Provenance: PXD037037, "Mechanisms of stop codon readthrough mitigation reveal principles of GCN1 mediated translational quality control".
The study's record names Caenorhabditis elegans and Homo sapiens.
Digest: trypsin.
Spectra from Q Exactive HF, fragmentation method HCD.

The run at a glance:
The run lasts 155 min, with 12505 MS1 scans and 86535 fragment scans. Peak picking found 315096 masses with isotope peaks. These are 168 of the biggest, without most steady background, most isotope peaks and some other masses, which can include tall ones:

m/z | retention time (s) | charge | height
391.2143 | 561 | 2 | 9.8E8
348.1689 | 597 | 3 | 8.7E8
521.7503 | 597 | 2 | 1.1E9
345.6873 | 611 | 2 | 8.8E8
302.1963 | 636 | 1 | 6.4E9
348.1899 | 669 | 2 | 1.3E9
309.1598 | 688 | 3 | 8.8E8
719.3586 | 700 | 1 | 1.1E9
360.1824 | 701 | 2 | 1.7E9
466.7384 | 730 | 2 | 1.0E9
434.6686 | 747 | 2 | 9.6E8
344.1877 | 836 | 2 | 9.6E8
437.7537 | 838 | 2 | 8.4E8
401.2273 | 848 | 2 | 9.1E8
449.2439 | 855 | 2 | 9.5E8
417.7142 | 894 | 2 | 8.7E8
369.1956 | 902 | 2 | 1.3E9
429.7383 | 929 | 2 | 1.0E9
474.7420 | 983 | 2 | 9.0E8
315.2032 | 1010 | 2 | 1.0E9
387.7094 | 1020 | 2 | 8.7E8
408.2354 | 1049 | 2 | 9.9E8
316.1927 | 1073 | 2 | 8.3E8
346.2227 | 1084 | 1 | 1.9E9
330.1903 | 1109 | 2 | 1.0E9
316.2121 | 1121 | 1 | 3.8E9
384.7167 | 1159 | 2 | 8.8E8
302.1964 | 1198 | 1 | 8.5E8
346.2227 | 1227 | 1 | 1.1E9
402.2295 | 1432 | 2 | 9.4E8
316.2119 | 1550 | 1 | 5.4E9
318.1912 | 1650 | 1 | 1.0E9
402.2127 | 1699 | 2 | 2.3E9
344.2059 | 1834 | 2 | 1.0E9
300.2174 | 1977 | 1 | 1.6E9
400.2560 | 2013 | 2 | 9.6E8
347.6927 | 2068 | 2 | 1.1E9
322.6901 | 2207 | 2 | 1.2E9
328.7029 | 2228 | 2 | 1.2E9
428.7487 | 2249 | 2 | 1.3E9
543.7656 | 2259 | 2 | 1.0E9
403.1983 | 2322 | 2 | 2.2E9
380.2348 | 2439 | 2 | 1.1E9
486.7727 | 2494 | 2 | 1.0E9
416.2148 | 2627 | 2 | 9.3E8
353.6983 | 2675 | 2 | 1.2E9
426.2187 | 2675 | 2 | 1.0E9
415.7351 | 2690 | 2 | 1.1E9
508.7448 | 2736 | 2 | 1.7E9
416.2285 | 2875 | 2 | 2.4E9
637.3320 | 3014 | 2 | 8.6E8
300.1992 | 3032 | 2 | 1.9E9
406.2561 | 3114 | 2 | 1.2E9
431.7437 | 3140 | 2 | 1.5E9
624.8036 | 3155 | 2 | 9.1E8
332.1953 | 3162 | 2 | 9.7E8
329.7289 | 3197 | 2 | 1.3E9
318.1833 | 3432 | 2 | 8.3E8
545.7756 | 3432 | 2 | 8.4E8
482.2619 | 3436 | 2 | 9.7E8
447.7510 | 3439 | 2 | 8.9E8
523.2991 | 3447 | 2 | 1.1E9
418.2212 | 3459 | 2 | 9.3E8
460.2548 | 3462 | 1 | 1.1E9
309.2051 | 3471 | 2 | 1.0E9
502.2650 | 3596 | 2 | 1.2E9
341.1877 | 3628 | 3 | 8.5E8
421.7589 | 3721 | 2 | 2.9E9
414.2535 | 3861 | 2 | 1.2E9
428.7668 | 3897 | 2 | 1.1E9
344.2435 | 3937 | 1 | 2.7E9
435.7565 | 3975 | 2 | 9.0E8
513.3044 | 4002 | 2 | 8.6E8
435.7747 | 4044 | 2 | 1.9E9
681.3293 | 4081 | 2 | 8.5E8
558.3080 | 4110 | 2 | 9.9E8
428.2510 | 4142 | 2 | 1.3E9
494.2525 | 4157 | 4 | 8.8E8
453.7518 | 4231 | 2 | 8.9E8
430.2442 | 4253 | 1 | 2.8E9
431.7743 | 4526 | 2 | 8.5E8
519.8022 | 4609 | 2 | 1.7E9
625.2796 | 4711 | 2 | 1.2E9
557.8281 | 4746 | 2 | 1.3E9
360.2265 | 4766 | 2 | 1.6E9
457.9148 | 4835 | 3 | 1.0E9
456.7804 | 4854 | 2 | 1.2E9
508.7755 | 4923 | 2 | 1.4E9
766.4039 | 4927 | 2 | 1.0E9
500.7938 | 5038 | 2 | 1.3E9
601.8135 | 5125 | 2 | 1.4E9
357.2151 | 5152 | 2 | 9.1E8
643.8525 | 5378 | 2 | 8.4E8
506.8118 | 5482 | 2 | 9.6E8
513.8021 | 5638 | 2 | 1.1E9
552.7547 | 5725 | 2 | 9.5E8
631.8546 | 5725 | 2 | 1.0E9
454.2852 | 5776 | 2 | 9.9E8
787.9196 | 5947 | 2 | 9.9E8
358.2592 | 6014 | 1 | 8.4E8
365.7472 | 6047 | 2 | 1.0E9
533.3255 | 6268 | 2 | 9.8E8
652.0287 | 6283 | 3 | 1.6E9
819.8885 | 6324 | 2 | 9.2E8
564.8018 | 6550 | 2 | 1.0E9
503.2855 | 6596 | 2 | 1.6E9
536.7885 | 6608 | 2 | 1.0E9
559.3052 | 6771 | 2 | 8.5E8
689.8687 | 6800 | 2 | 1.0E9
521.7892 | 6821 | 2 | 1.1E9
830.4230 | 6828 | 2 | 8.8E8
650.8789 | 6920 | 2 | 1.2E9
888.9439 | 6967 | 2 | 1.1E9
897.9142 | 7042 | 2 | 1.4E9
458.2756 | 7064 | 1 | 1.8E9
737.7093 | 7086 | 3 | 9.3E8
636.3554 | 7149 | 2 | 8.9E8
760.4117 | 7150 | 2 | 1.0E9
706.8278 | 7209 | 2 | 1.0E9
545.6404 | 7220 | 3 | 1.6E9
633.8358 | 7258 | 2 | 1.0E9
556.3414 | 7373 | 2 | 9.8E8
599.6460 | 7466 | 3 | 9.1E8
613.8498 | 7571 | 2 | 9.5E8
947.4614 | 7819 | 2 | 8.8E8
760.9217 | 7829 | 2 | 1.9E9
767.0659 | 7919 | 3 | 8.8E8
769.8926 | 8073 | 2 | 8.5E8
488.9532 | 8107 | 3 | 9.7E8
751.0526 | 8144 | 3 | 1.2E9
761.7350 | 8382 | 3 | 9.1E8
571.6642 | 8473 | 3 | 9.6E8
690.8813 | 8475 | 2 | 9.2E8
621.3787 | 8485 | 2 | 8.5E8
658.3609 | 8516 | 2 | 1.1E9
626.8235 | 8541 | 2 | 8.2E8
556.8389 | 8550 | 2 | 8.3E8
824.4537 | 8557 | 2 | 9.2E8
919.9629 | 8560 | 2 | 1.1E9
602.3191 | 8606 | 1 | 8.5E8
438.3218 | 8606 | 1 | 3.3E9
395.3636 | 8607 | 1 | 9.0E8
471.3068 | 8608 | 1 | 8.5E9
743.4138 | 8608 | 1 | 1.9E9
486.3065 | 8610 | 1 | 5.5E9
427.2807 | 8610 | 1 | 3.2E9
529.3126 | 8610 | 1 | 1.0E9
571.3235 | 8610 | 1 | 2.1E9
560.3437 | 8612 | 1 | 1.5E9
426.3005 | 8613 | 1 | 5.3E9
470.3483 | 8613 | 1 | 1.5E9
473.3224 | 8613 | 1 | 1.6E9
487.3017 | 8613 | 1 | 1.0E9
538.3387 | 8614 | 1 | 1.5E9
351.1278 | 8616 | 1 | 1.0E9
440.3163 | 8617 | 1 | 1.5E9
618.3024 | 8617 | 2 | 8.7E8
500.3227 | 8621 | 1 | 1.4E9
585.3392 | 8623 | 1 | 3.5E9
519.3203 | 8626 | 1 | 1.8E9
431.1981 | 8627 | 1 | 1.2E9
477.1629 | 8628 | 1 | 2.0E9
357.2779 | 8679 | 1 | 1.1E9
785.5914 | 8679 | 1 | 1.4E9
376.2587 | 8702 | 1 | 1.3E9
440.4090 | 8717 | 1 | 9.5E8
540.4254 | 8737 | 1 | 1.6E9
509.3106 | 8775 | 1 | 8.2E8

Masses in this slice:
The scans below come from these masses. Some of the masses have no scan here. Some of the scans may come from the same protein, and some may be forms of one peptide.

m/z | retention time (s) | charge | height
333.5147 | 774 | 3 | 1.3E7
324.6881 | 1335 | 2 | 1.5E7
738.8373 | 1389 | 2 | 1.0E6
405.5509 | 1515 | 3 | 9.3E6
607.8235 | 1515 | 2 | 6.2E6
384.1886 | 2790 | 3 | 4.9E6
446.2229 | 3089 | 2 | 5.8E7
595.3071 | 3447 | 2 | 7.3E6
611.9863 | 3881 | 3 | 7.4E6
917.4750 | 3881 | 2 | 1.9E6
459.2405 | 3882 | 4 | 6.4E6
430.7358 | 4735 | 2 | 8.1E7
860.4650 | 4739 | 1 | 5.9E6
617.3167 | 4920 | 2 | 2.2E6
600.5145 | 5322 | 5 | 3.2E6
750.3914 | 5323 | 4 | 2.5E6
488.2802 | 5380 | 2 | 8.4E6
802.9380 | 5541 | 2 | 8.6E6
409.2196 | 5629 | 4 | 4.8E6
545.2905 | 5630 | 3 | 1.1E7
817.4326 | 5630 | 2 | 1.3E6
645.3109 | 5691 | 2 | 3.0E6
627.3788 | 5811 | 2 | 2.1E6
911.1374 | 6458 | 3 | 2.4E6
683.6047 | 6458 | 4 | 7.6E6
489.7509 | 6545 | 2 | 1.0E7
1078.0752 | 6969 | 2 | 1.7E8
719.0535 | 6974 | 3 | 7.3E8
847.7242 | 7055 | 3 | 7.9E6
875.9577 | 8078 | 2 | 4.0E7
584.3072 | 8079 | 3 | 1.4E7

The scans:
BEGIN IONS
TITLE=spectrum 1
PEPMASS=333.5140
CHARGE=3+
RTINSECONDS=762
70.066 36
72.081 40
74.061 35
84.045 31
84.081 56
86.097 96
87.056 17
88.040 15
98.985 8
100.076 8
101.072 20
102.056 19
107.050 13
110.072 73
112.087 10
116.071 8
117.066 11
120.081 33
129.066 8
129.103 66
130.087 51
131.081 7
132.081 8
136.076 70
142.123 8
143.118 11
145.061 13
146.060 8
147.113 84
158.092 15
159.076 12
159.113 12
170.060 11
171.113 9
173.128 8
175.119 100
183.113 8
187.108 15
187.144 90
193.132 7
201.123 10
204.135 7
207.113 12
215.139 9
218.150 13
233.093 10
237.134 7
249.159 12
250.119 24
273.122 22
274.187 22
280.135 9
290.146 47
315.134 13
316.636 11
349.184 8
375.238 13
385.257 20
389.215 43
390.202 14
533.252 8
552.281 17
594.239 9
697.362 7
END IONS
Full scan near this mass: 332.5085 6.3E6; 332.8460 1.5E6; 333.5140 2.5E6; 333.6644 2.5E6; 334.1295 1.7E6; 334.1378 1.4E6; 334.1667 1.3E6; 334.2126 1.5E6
Interpretation: TISGGEHVAK (prob. 95%)
Protein: Pre-rRNA-processing protein pro-1 (pro-1, Q22006)
Fragment ions: imm. V 72.081, y1²⁺ 74.061, imm. E-H2O 84.045, imm. K-NH3 84.081, imm. L/I 86.097, imm. E 102.056, imm. H 110.072, y1-H2O 129.103, y1-NH3 130.087, y1 147.113, y3²⁺ 159.113, a2 187.144, y2-NH3 201.123, b2 215.139, y2 218.150, y7²⁺ 349.184, y7 697.362

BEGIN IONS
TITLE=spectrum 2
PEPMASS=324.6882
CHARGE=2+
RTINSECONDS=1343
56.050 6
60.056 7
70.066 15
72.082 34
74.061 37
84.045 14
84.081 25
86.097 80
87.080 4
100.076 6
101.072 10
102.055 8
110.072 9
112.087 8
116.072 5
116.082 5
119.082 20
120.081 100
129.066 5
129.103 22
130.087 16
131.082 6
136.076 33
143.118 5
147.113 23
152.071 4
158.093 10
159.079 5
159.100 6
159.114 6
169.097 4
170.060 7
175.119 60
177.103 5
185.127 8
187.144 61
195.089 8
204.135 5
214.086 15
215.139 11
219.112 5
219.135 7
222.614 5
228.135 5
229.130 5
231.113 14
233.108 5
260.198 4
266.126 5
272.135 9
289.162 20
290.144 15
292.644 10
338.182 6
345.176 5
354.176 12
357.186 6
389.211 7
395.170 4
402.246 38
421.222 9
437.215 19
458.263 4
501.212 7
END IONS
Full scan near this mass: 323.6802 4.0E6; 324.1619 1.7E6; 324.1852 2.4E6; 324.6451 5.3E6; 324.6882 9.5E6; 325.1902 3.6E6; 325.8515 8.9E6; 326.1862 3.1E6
Interpretation: unidentified

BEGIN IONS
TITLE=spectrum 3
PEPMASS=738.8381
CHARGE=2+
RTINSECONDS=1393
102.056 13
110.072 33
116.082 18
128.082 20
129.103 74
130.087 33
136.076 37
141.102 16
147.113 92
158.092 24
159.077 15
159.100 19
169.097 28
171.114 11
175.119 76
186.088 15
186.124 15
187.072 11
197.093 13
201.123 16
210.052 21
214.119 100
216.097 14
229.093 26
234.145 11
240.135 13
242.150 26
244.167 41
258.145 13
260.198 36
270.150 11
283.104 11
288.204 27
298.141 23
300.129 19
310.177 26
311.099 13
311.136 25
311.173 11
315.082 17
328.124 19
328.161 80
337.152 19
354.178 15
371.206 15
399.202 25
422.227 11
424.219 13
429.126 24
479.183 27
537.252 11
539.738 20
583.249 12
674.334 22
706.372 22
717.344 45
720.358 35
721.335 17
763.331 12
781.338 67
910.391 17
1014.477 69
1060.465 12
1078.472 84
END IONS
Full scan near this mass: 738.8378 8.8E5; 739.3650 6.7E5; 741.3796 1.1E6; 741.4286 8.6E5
Interpretation: VNNAPAEPM(ox)DTSSK (prob. 99%)
Protein: NADAR domain-containing protein (CELE_F40F8.11, Q0G828)
Fragment ions: imm. E 102.056, y1-H2O 129.103, y1-NH3 130.087, y1 147.113, a2 186.124, b2-NH3 197.093, b2 214.119, y2 234.145, APA internal 240.135, PAE internal 298.141, NNA internal 300.129, b3-NH3 311.136, b3 328.161, NAPA internal 354.178, a4 371.206, b4 399.202, y4 422.227, y5 537.252, y10²⁺ 539.738, y7-CH4SO 717.344, y7-H2O 763.331, y7 781.338, y8 910.391, y10-CH4SO 1014.477, y10-H2O 1060.465, y10 1078.472

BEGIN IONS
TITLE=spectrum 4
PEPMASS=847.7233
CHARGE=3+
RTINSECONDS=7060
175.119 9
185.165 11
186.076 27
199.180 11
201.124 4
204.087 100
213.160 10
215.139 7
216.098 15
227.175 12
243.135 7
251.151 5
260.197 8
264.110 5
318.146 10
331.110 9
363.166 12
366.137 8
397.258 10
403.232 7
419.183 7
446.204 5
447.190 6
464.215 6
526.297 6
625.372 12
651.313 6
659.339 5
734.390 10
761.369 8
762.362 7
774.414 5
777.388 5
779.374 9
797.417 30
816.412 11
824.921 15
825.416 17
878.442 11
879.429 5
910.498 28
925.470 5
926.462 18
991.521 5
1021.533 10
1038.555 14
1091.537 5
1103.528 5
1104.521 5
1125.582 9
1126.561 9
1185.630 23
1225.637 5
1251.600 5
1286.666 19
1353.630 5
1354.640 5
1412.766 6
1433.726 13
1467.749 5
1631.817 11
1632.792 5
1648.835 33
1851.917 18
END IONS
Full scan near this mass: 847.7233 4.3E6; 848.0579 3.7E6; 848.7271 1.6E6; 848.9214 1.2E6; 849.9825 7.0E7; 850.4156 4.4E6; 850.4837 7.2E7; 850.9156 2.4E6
Interpretation: TN(HexNAc2Hex3)FTFQLGDVEHIK (prob. 90%)
Protein: DM13 domain-containing protein (XG314, G5EBU2)
Fragment ions: oxonium HexNAc-H2O 186.076, oxonium HexNAc 204.087, b2 216.098, HI internal 251.151, y2 260.197, b3 363.166, oxonium HexHexNAc 366.137, y3 397.258, b4-H2O 446.204, b4-NH3 447.190, b4 464.215, y4 526.297, y5 625.372, y7 797.417, Y0²⁺ 824.921, Y0²⁺+i 825.416, y8 910.498, Y1²⁺ 926.462, y9-NH3 1021.533, y9 1038.555, y10 1185.630, y11 1286.666, y12 1433.726, Y0 1648.835, Y1 1851.917

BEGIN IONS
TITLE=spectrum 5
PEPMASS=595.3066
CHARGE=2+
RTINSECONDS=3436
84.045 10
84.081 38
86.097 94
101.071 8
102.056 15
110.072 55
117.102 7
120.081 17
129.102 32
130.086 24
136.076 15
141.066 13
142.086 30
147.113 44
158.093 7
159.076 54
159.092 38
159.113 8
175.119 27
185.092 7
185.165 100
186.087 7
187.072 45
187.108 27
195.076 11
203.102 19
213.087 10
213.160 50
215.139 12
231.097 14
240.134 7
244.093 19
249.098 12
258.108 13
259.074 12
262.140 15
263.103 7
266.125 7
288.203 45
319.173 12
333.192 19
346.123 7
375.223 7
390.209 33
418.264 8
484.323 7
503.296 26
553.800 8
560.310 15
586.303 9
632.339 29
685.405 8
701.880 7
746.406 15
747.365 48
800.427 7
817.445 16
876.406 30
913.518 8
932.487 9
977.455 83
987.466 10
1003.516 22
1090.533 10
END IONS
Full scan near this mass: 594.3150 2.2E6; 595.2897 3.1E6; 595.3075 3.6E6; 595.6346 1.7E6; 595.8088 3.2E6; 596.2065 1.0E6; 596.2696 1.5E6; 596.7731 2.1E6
Interpretation: VLTEDEIASGR (prob. 99%)
Protein: poly(A)-specific ribonuclease (ccr-4, Q9U1P4)
Fragment ions: imm. E-H2O 84.045, imm. L/I 86.097, imm. E 102.056, y1-NH3 158.093, y1 175.119, a2 185.165, b2 213.160, y3 319.173, TED internal 346.123, y4 390.209, y5 503.296, parent-H2O²⁺ 586.303, y6 632.339, y7 747.365, y8 876.406, y9 977.455, y10 1090.533

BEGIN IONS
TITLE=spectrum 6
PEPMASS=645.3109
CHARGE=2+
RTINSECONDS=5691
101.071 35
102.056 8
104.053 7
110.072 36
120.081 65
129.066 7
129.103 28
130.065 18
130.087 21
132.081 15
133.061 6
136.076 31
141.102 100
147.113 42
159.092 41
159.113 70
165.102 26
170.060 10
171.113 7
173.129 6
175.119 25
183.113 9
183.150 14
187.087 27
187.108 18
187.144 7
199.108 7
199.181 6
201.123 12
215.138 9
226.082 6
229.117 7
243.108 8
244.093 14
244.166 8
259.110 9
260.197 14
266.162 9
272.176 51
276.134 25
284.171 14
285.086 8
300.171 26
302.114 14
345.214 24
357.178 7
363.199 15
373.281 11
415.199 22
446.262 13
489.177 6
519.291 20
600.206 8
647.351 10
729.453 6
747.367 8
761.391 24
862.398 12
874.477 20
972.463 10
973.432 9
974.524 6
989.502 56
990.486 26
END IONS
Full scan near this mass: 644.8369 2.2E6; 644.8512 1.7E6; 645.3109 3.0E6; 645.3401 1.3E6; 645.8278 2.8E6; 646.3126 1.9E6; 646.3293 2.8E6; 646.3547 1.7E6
Interpretation: LWQDWDTPTK (prob. 99%)
Protein: Mab-21 domain-containing protein (C17H12.2, O45086)
Fragment ions: imm. Q 101.071, y1-H2O 129.103, y1-NH3 130.087, y1 147.113, imm. W 159.092, a2 272.176, b2 300.171, y3 345.214, y4 446.262, y6 747.367, y7 862.398, y8-NH3 973.432
Likely interfering peptide: LWDLNQGVSTR (2+, m/z 644.84): y1 175.119, y3 363.199, b3 415.199, y5 519.291, y6 647.351, y7 761.391, y8 874.477, y9 989.502

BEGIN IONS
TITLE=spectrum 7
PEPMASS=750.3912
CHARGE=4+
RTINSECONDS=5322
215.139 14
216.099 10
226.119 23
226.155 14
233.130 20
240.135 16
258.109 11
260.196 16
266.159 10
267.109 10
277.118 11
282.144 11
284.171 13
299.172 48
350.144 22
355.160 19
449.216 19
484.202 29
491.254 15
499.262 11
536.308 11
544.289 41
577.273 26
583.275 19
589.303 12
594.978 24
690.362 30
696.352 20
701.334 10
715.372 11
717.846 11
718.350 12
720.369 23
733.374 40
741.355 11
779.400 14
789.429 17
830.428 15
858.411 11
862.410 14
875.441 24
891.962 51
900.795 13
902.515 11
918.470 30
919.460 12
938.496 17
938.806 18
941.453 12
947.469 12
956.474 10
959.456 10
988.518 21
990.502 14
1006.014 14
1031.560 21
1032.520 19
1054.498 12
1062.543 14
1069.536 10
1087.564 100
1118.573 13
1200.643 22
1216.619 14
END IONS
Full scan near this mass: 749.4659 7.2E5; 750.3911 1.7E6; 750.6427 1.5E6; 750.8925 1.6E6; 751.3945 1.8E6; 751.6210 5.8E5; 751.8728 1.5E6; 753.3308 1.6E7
Interpretation: NALPDHVQIVEPQEEVLPKEPHSQHK (prob. 99%)
Protein: Small ribosomal subunit protein uS3 (rps-3, P48152)
Fragment ions: SQ internal 216.099, PQ internal 226.119, PK internal 226.155, QE internal 258.109, y2-H2O 266.159, b3-NH3 282.144, y2 284.171, b3 299.172, PDH internal 350.144, EPQ internal 355.160, PDHV internal 449.216, EPQE internal 484.202, y4 499.262, b10²⁺ 544.289, PDHVQ internal 577.273, PQEEV internal 583.275, y15³⁺ 594.978, PQEEVL internal 696.352, y6-H2O 715.372, y6 733.374, y13²⁺ 779.400, b8-NH3 858.411, y7 862.410, b8 875.441, y15²⁺ 891.962, y23³⁺ 900.795, y24³⁺ 938.496, y16-H2O²⁺ 947.469, y16²⁺ 956.474, b9 988.518, y8 990.502, y17²⁺ 1006.014, y18²⁺ 1062.543, y9-H2O 1069.536, y9 1087.564, y10 1200.643, b11 1216.619

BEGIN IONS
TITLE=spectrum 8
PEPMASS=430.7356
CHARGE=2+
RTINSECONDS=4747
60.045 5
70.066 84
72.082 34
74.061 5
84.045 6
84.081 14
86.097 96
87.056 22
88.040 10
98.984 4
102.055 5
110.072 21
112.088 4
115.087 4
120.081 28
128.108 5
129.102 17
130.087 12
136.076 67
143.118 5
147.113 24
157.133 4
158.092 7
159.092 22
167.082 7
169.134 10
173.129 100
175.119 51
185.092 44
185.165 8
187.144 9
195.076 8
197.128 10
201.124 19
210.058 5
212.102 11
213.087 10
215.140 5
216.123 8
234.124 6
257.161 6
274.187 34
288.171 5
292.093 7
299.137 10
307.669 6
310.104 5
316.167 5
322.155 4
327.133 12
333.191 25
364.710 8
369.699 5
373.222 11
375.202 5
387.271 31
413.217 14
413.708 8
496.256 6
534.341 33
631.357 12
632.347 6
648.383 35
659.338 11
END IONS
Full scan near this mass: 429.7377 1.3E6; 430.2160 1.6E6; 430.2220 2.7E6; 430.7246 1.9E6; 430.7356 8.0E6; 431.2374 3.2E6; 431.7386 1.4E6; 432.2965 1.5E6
Interpretation: DPNFLVR (prob. 99%)
Protein: CUB_2 domain-containing protein (hpo-6, Q95Y17)
Fragment ions: imm. P 70.066, imm. V 72.082, imm. L/I 86.097, imm. N 87.056, a1 88.040, imm. R-NH3 112.088, imm. F 120.081, y1-NH3 158.092, y1 175.119, a2 185.092, b2-H2O 195.076, PN internal 212.102, b2 213.087, y2-NH3 257.161, y2 274.187, a3 299.137, b3-NH3 310.104, b3 327.133, y6-NH3²⁺ 364.710, y6²⁺ 373.222, NFL internal 375.202, y3 387.271, y4 534.341, y5-NH3 631.357, y5 648.383

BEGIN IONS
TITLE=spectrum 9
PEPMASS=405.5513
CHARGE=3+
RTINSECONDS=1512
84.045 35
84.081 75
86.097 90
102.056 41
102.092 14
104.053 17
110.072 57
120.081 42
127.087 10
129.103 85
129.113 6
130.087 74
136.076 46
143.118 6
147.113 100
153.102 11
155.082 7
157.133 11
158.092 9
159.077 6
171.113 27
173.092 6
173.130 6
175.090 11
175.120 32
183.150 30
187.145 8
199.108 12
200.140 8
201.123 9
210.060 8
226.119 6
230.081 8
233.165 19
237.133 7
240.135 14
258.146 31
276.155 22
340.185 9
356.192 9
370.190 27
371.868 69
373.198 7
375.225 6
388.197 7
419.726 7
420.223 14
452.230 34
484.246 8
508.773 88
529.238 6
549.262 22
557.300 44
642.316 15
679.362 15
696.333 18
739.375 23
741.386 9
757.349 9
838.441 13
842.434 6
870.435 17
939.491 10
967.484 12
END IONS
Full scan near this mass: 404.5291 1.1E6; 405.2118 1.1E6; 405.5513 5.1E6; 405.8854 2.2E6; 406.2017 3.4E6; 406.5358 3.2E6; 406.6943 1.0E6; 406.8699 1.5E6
Interpretation: TPLNREEVEK (prob. 99%)
Protein: Mitochondrial import inner membrane translocase subunit tim-16 (F45G2.8, O62250)
Fragment ions: imm. E-H2O 84.045, imm. K-NH3 84.081, imm. L/I 86.097, imm. E 102.056, y1-H2O 129.103, imm. R 129.113, y1-NH3 130.087, y1 147.113, a2 171.113, b2 199.108, y2-H2O 258.146, y2 276.155, b6²⁺ 356.192, y9³⁺ 371.868, y3 375.225, y7²⁺ 452.230, y8²⁺ 508.773, NREE internal 529.238, y9²⁺ 557.300, PLNREE internal 739.375, b8 939.491

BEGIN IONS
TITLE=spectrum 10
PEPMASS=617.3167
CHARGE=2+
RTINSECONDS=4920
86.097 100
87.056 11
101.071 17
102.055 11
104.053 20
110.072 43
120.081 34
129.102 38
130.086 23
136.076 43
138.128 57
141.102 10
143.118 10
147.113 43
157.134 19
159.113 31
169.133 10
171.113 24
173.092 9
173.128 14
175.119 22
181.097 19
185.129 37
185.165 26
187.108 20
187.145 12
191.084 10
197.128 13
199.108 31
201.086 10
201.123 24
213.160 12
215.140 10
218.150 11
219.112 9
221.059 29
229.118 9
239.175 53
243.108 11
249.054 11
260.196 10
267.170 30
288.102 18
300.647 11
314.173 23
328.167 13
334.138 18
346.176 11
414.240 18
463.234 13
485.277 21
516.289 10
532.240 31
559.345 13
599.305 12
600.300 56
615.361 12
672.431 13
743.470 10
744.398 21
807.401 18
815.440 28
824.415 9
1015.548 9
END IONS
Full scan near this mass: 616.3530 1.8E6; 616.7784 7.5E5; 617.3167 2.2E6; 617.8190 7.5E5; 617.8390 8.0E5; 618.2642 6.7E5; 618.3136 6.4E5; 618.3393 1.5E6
Interpretation: MSSLAEVNLNR (prob. 99%)
Protein: F-box associated domain-containing protein (CELE_T05F1.2, Q9XUR4)
Fragment ions: imm. L/I 86.097, imm. N 87.056, imm. E 102.055, imm. M 104.053, y1 175.119, a2 191.084, b3-H2O 288.102, y4 516.289, y5 615.361, y6 744.398, y7 815.440, y9 1015.548

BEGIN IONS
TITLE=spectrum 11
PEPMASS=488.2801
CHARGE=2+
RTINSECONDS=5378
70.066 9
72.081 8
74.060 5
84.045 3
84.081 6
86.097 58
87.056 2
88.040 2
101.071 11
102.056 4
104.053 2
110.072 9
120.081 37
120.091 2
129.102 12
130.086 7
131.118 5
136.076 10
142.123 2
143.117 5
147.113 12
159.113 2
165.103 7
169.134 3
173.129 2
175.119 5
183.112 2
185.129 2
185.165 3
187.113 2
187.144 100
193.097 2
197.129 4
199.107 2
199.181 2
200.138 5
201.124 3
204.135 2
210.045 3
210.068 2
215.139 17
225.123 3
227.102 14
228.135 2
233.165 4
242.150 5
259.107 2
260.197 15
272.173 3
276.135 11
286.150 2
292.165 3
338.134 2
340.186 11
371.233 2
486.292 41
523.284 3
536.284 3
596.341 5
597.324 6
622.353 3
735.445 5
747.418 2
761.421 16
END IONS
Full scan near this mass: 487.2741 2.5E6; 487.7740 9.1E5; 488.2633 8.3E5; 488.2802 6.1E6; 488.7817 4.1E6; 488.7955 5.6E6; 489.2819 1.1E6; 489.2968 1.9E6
Interpretation: TLFQPELK (prob. 95%)
Protein: poly(A)-specific ribonuclease (ccr-4, Q9U1P4)
Fragment ions: imm. P 70.066, a1 74.060, imm. E-H2O 84.045, imm. K-NH3 84.081, imm. L/I 86.097, imm. Q 101.071, imm. E 102.056, imm. F 120.081, y1-H2O 129.102, y1-NH3 130.086, y1 147.113, a2 187.144, b2-H2O 197.129, PE-CO internal 199.107, b2 215.139, PE internal 227.102, y2 260.197, FQ internal 276.135, PEL internal 340.186, y3-H2O 371.233, y4 486.292, y5-H2O 596.341, y5-NH3 597.324, y6 761.421

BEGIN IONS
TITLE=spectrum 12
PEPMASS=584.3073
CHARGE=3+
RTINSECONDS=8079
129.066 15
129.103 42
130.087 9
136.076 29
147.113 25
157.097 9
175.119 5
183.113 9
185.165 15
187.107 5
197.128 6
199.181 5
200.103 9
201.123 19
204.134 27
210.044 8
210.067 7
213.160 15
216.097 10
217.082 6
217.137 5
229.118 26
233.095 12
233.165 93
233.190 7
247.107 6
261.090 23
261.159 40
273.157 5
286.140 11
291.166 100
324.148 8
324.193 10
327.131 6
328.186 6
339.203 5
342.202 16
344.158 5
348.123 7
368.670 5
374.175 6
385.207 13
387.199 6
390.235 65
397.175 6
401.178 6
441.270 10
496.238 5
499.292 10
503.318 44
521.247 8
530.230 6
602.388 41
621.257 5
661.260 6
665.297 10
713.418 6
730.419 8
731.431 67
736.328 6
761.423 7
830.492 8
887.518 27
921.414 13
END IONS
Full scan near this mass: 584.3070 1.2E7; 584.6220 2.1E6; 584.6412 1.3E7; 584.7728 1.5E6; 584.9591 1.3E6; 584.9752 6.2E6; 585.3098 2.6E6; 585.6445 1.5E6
Interpretation: FIMESGAQGVEVIVSGK (prob. 99%)
Protein: Small ribosomal subunit protein uS3 (rps-3, P48152)
Fragment ions: GA internal 129.066, y1-H2O 129.103, y1-NH3 130.087, y1 147.113, GV internal 157.097, VI-CO internal 185.165, y2-NH3 187.107, AQ internal 200.103, VE-CO internal 201.123, y2 204.134, VI internal 213.160, SGA internal 216.097, ES internal 217.082, VE internal 229.118, ME-CO internal 233.095, a2 233.165, ME internal 261.090, b2 261.159, y3-H2O 273.157, GVE internal 286.140, y3 291.166, EVI-H2O internal 324.193, VEV internal 328.186, EVI internal 342.202, SGAQ internal 344.158, MES internal 348.123, IME internal 374.175, GVEV internal 385.207, y4 390.235, VEVI internal 441.270, y10-H2O²⁺ 499.292, y5 503.318, b4 521.247, y6 602.388, b6 665.297, y7-H2O 713.418, y7 731.431, b7 736.328, y8 830.492, y9 887.518, b9 921.414

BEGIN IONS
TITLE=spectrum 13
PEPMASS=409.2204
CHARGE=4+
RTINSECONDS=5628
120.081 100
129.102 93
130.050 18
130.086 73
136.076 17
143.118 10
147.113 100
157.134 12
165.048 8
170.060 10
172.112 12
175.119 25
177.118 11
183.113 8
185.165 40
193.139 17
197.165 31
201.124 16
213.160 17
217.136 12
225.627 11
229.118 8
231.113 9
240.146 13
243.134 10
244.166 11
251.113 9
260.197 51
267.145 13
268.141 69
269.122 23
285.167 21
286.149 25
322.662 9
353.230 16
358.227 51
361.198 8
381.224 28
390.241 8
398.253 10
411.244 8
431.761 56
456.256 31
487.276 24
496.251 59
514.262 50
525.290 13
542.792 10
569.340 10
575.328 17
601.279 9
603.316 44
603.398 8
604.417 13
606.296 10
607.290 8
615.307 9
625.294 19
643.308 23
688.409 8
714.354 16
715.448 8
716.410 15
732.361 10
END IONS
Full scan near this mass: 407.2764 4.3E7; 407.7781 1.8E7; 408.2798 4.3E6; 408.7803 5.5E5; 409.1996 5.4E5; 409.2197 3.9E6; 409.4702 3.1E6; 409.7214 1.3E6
Interpretation: ERIDEEFGRIELK (prob. 99%)
Protein: Mitochondrial import inner membrane translocase subunit tim-16 (F45G2.8, O62250)
Fragment ions: imm. F 120.081, y1-H2O 129.102, y1-NH3 130.086, y1 147.113, ID-CO internal 201.124, ID internal 229.118, IE internal 243.134, y2 260.197, b2-H2O 268.141, b2-NH3 269.122, b2 286.149, y6²⁺ 358.227, FGR internal 361.198, b3-H2O 381.224, y7²⁺ 431.761, GRIE internal 456.256, y8-H2O²⁺ 487.276, b4-H2O 496.251, b4 514.262, a5 615.307, b5-H2O 625.294, b5 643.308, y6 715.448

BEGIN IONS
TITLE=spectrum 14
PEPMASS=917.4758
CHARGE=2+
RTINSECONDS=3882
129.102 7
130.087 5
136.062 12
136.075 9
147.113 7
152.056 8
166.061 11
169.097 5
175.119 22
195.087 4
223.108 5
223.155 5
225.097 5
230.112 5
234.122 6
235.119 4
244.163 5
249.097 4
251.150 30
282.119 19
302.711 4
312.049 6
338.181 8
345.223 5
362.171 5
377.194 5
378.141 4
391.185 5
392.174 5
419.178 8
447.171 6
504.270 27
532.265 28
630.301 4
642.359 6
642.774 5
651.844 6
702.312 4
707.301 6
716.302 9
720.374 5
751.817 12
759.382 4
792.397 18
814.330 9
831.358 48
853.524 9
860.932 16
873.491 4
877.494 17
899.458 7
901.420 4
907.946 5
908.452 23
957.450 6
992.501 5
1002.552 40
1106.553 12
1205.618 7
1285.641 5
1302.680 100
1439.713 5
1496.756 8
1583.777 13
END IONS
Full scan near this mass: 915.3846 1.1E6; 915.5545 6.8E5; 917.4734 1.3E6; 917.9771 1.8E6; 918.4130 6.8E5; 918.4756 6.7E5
Interpretation: IHSGHPVNDYIQQAVR (prob. 99%)
Protein: Small ribosomal subunit protein uS3 (rps-3, P48152)
Fragment ions: imm. Y 136.075, y1 175.119, GH internal 195.087, a2 223.155, HS internal 225.097, HP internal 235.119, b2 251.150, HSG internal 282.119, b3 338.181, y3 345.223, b4-H2O 377.194, HSGH internal 419.178, a5 504.270, b5 532.265, y11²⁺ 651.844, y12²⁺ 720.374, y14²⁺ 792.397, y15²⁺ 860.932, y7 877.494, parent-H2O²⁺ 908.452, b9 957.450, y8 992.501, y9 1106.553, y10 1205.618, y11-NH3 1285.641, y11 1302.680, y12 1439.713, y13 1496.756, y14 1583.777

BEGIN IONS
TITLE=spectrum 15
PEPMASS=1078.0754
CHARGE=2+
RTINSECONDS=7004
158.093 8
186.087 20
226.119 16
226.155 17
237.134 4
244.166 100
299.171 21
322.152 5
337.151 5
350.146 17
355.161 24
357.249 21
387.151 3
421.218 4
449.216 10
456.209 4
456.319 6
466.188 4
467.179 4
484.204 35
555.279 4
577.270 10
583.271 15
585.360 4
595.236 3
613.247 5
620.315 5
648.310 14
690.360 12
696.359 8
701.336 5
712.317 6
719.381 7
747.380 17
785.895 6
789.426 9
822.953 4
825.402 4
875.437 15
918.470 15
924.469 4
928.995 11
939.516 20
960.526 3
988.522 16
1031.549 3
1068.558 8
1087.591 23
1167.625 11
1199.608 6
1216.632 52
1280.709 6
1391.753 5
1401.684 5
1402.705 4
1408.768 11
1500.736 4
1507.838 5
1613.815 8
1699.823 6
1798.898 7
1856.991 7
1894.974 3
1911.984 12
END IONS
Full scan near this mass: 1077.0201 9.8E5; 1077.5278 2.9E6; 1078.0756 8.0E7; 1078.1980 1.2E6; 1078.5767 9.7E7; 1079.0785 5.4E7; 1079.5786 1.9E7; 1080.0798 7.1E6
Against scan 7, the neutral mass is about 843.40 Da lighter. Shared peaks include scan 7's b3, b8, b9 and b11. Shifted by that mass: scan 7's y9 to 244.166 (y2 here), y10 to 357.249 (y3 here).
Interpretation: NALPDHVQIVEPQEEVLPK (prob. 99%)
Protein: Small ribosomal subunit protein uS3 (rps-3, P48152)
Fragment ions: a2 158.093, b2 186.087, PQ internal 226.119, y2-H2O 226.155, HV internal 237.134, y2 244.166, b3 299.171, EPQ-H2O internal 337.151, PDH internal 350.146, EPQ internal 355.161, y3 357.249, QEE internal 387.151, PDHV internal 449.216, y4 456.319, EPQE internal 484.204, PDHVQ internal 577.270, PQEEV internal 583.271, y5 585.360, a6 620.315, b6 648.310, PDHVQI internal 690.360, PQEEVL internal 696.359, a7 719.381, b7 747.380, b14²⁺ 785.895, y14²⁺ 822.953, b8 875.437, y16²⁺ 928.995, y8 939.516, a9 960.526, b9 988.522, y9 1068.558, b10 1087.591, y10 1167.625, b11-NH3 1199.608, b11 1216.632, y11 1280.709, y12-NH3 1391.753, y12 1408.768, y13 1507.838, b15 1699.823, b16 1798.898, y16 1856.991, b17 1911.984

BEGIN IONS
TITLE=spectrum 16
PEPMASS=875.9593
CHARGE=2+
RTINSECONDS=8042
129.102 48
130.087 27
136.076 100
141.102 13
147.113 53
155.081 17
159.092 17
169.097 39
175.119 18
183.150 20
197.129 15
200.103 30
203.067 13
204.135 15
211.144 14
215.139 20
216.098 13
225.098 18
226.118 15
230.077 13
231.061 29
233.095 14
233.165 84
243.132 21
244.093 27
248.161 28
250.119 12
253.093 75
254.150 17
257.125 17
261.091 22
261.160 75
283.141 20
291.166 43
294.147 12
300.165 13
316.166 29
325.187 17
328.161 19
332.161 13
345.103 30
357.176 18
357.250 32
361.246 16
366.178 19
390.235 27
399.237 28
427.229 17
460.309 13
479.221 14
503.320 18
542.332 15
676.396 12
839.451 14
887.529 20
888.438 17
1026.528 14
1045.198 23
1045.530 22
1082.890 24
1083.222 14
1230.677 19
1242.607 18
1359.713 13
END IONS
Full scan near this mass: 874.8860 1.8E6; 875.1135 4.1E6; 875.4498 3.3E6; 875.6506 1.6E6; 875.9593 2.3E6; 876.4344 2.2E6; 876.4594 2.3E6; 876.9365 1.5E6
The same neutral mass as scan 12, at another charge. The peaks in common include scan 12's b2, y1, y2, y3, y4, y5 and y9.
Interpretation: FIMESGAQGVEVIVSGK (prob. 99%)
Protein: Small ribosomal subunit protein uS3 (rps-3, P48152)
Fragment ions: y1-H2O 129.102, y1-NH3 130.087, y1 147.113, y2 204.135, SGA internal 216.098, a2 233.165, GAQ internal 257.125, b2 261.160, y3 291.166, y4 390.235, y5 503.320, y9 887.529, y13 1230.677, y14 1359.713

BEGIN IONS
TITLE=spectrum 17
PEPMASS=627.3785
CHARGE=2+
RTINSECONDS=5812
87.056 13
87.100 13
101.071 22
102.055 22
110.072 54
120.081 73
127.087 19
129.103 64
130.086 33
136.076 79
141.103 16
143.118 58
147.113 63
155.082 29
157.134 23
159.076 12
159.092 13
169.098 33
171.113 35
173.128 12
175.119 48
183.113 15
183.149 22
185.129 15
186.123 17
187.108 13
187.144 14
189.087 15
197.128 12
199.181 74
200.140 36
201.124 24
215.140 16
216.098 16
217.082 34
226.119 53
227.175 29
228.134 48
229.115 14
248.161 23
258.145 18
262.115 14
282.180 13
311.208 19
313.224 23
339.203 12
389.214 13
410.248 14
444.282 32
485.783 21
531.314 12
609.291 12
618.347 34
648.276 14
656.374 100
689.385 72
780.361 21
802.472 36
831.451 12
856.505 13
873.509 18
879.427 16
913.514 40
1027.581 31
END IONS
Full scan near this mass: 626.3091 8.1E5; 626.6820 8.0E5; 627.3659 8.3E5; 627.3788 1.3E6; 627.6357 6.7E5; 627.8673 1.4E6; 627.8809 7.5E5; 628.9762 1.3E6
Interpretation: LLGPALASSPVTK (prob. 99%)
Protein: Putative glucosylceramidase 4 (gba-4, Q9UB00)
Fragment ions: y1-H2O 129.103, y1-NH3 130.086, y1 147.113, a2 199.181, GPA internal 226.119, b2 227.175, y2 248.161, PAL internal 282.180, LGPA internal 339.203, y4 444.282, y10²⁺ 485.783, y5 531.314, y6 618.347, y7 689.385, y8 802.472, y9 873.509, y11 1027.581

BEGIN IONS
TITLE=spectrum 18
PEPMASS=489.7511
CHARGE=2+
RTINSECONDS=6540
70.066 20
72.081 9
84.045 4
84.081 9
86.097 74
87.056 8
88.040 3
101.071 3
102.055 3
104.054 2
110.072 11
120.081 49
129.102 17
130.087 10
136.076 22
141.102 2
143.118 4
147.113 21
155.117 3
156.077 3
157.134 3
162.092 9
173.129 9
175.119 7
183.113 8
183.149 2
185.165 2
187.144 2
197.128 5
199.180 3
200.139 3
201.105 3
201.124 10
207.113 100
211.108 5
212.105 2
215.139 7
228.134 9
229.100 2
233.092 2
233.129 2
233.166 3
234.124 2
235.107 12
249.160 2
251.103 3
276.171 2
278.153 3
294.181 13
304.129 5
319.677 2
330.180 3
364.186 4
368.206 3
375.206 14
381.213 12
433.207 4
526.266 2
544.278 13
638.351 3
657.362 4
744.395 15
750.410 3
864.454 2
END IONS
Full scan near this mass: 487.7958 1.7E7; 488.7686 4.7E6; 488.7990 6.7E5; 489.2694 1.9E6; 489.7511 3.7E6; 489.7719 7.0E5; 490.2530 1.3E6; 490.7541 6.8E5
Interpretation: SFSIYSFK (prob. 99%)
Protein: DM13 domain-containing protein (XG314, G5EBU2)
Fragment ions: imm. K-NH3 84.081, imm. L/I 86.097, imm. F 120.081, y1-H2O 129.102, y1-NH3 130.087, imm. Y 136.076, y1 147.113, SI-CO internal 173.129, SI-H2O internal 183.113, SI internal 201.124, a2 207.113, YS-H2O internal 233.092, b2 235.107, YS internal 251.103, y2-H2O 276.171, y2 294.181, b3-H2O 304.129, y3-NH3 364.186, y3 381.213, y4-H2O 526.266, y4 544.278, y5 657.362, y6 744.395

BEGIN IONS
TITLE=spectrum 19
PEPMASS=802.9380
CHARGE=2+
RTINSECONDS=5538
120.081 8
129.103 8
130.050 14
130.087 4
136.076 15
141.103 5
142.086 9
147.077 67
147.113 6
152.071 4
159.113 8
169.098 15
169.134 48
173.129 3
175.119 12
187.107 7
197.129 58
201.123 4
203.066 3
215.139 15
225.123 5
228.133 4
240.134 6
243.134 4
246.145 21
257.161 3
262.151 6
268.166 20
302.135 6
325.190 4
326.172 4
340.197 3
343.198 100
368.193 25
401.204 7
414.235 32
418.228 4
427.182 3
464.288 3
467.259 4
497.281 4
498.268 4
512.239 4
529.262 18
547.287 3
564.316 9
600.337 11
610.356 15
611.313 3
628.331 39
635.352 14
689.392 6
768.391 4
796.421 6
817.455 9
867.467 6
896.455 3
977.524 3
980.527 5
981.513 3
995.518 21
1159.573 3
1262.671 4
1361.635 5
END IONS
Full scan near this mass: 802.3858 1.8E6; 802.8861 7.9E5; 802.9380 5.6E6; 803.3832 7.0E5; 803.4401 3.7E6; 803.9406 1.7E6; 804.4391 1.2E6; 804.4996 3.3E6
Interpretation: K(cm)DVQVPAAQPVAPVQ (prob. 75%)
Protein: Small ribosomal subunit protein uS3 (rps-3, P48152), if the peptide is right
Fragment ions: y1-NH3 130.050, PA-CO internal 141.103, y1 147.077, a1 159.113, PA internal 169.098, VP-CO internal 169.134, VP internal 197.129, y2-H2O 228.133, PAA internal 240.134, y2 246.145, VPA internal 268.166, b2 302.135, y3-H2O 325.190, y3-NH3 326.172, y3 343.198, PAAQ internal 368.193, b3 401.204, y4 414.235, PVAPV internal 464.288, b9²⁺ 498.268, b4-NH3 512.239, b4 529.262, PAAQPV internal 564.316, a5 600.337, y6 610.356, b5 628.331, b7 796.421, b9 995.518, b12 1262.671

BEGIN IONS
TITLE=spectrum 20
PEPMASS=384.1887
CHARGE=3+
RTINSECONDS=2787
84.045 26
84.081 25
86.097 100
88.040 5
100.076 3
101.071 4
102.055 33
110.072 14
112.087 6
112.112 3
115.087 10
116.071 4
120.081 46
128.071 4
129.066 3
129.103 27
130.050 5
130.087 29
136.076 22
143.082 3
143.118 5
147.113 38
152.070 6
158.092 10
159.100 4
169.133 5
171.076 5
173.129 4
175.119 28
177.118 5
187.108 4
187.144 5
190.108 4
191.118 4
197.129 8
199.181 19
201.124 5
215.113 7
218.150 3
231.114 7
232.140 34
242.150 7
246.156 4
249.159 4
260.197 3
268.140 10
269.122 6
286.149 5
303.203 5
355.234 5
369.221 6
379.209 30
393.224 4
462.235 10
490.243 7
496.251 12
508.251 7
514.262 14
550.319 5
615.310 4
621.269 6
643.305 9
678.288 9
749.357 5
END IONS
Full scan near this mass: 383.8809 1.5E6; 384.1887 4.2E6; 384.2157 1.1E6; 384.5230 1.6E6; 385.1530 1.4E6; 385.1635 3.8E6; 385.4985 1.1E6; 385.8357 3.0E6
Against scan 13, this peptide measures about 483.31 Da lighter. The peaks in common include that scan's b2, b4 and b5. Moved by the same mass, divided by the ion's charge: scan 13's y6 to 232.140 (y2 here), y7²⁺ to 190.108 (y3²⁺ here).
Interpretation: ERIDEEFGR (prob. 99%)
Protein: Mitochondrial import inner membrane translocase subunit tim-16 (F45G2.8, O62250)
Fragment ions: imm. E-H2O 84.045, imm. L/I 86.097, imm. D 88.040, a1 102.055, imm. R-NH3 112.087, imm. F 120.081, y1-NH3 158.092, y1 175.119, y3²⁺ 190.108, b3-H2O²⁺ 191.118, y2-NH3 215.113, y2 232.140, b2-H2O 268.140, b2-NH3 269.122, b2 286.149, y3 379.209, y4-H2O 490.243, b4-H2O 496.251, y4 508.251, b4 514.262, a5 615.310, b5 643.305

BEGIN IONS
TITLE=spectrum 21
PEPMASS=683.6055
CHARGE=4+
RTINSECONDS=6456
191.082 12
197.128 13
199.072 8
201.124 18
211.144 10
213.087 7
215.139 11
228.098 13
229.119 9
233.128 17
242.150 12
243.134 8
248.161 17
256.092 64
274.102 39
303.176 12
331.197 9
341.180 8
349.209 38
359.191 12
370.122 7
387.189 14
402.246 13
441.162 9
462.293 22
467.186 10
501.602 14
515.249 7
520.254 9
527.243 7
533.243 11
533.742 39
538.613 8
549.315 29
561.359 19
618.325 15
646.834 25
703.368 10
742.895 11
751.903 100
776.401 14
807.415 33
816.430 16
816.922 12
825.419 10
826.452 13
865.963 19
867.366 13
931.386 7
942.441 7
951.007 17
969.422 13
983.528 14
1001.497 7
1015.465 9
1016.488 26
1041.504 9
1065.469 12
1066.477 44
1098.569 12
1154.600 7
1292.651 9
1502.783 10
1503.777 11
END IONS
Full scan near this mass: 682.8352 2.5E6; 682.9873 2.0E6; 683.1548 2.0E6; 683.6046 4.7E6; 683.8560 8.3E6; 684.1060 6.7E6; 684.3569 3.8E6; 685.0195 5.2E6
Interpretation: GSELQGASTGLVEPLGHDGEHVVITTK (prob. 99%)
Protein: Pre-rRNA-processing protein pro-1 (pro-1, Q22006)
Fragment ions: IT-H2O internal 197.128, VE-CO internal 201.124, PL internal 211.144, IT internal 215.139, VE internal 229.119, LQ internal 242.150, EL internal 243.134, y2 248.161, b3-H2O 256.092, b3 274.102, y3-H2O 331.197, y3 349.209, a4 359.191, b4 387.189, y4 462.293, y14³⁺ 501.602, b5 515.249, PLGHD internal 520.254, y5 561.359, y11²⁺ 618.325, y12²⁺ 646.834, y13²⁺ 703.368, y14-H2O²⁺ 742.895, y14²⁺ 751.903, y15-H2O²⁺ 807.415, y15²⁺ 816.430, y16²⁺ 865.963, y18²⁺ 951.007, b11 1001.497, y10 1098.569, y12 1292.651, y14 1502.783, y14+i 1503.777

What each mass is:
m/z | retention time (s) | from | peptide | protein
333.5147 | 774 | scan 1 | TISGGEHVAK | pro-1
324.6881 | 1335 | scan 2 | unknown | -
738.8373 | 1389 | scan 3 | VNNAPAEPM(ox)DTSSK | NADAR domain-containing protein (Q0G828)
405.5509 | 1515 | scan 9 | TPLNREEVEK | F45G2.8
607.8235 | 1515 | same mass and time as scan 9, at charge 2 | TPLNREEVEK | F45G2.8
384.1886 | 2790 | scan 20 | ERIDEEFGR | F45G2.8
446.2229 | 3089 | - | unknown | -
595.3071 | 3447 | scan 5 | VLTEDEIASGR | ccr-4
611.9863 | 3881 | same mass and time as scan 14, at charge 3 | IHSGHPVNDYIQQAVR | rps-3
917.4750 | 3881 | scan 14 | IHSGHPVNDYIQQAVR | rps-3
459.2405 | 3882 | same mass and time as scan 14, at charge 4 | IHSGHPVNDYIQQAVR | rps-3
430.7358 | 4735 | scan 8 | DPNFLVR | hpo-6
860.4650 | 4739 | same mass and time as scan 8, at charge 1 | DPNFLVR | hpo-6
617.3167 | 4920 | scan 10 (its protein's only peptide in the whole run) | MSSLAEVNLNR | F-box associated domain-containing protein (Q9XUR4) (rests on one peptide)
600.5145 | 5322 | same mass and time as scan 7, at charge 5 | NALPDHVQIVEPQEEVLPKEPHSQHK | rps-3
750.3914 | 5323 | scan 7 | NALPDHVQIVEPQEEVLPKEPHSQHK | rps-3
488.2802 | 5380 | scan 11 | TLFQPELK | ccr-4
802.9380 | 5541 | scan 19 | K(cm)DVQVPAAQPVAPVQ (uncertain) | rps-3, if the peptide is right
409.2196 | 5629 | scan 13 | ERIDEEFGRIELK | F45G2.8
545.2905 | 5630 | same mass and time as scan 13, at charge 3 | ERIDEEFGRIELK | F45G2.8
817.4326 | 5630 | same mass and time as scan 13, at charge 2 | ERIDEEFGRIELK | F45G2.8
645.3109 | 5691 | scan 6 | LWQDWDTPTK | C17H12.2
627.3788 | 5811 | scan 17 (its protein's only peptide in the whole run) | LLGPALASSPVTK | gba-4 (rests on one peptide)
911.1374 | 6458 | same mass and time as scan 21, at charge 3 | GSELQGASTGLVEPLGHDGEHVVITTK | pro-1
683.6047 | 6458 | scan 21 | GSELQGASTGLVEPLGHDGEHVVITTK | pro-1
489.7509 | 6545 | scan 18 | SFSIYSFK | XG314
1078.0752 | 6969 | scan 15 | NALPDHVQIVEPQEEVLPK | rps-3
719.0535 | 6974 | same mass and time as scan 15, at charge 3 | NALPDHVQIVEPQEEVLPK | rps-3
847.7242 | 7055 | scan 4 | TN(HexNAc2Hex3)FTFQLGDVEHIK | XG314
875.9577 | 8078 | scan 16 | FIMESGAQGVEVIVSGK | rps-3
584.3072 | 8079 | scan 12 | FIMESGAQGVEVIVSGK | rps-3

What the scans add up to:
- Scans 1 and 21: 2 peptides of Pre-rRNA-processing protein pro-1 (pro-1, Q22006). These scans cover residues 48-74 and 344-353 of its 529 residues.
- Scans 4 and 18: 2 peptides of DM13 domain-containing protein (XG314, G5EBU2). These scans cover residues 122-129 and 300-313 of its 511 residues.
- Scans 5 and 11: 2 peptides of poly(A)-specific ribonuclease (ccr-4, Q9U1P4). These scans cover residues 60-70 and 286-293 of its 613 residues.
- Scans 7, 12, 14, 15 and 16: 4 peptides of Small ribosomal subunit protein uS3 (rps-3, P48152). These scans cover residues 127-143, 160-175 and 204-229 of its 247 residues. Scan 19 may belong here too.
- Scans 9, 13 and 20: 3 peptides of Mitochondrial import inner membrane translocase subunit tim-16 (F45G2.8, O62250). These scans cover residues 75-84 and 112-124 of its 136 residues.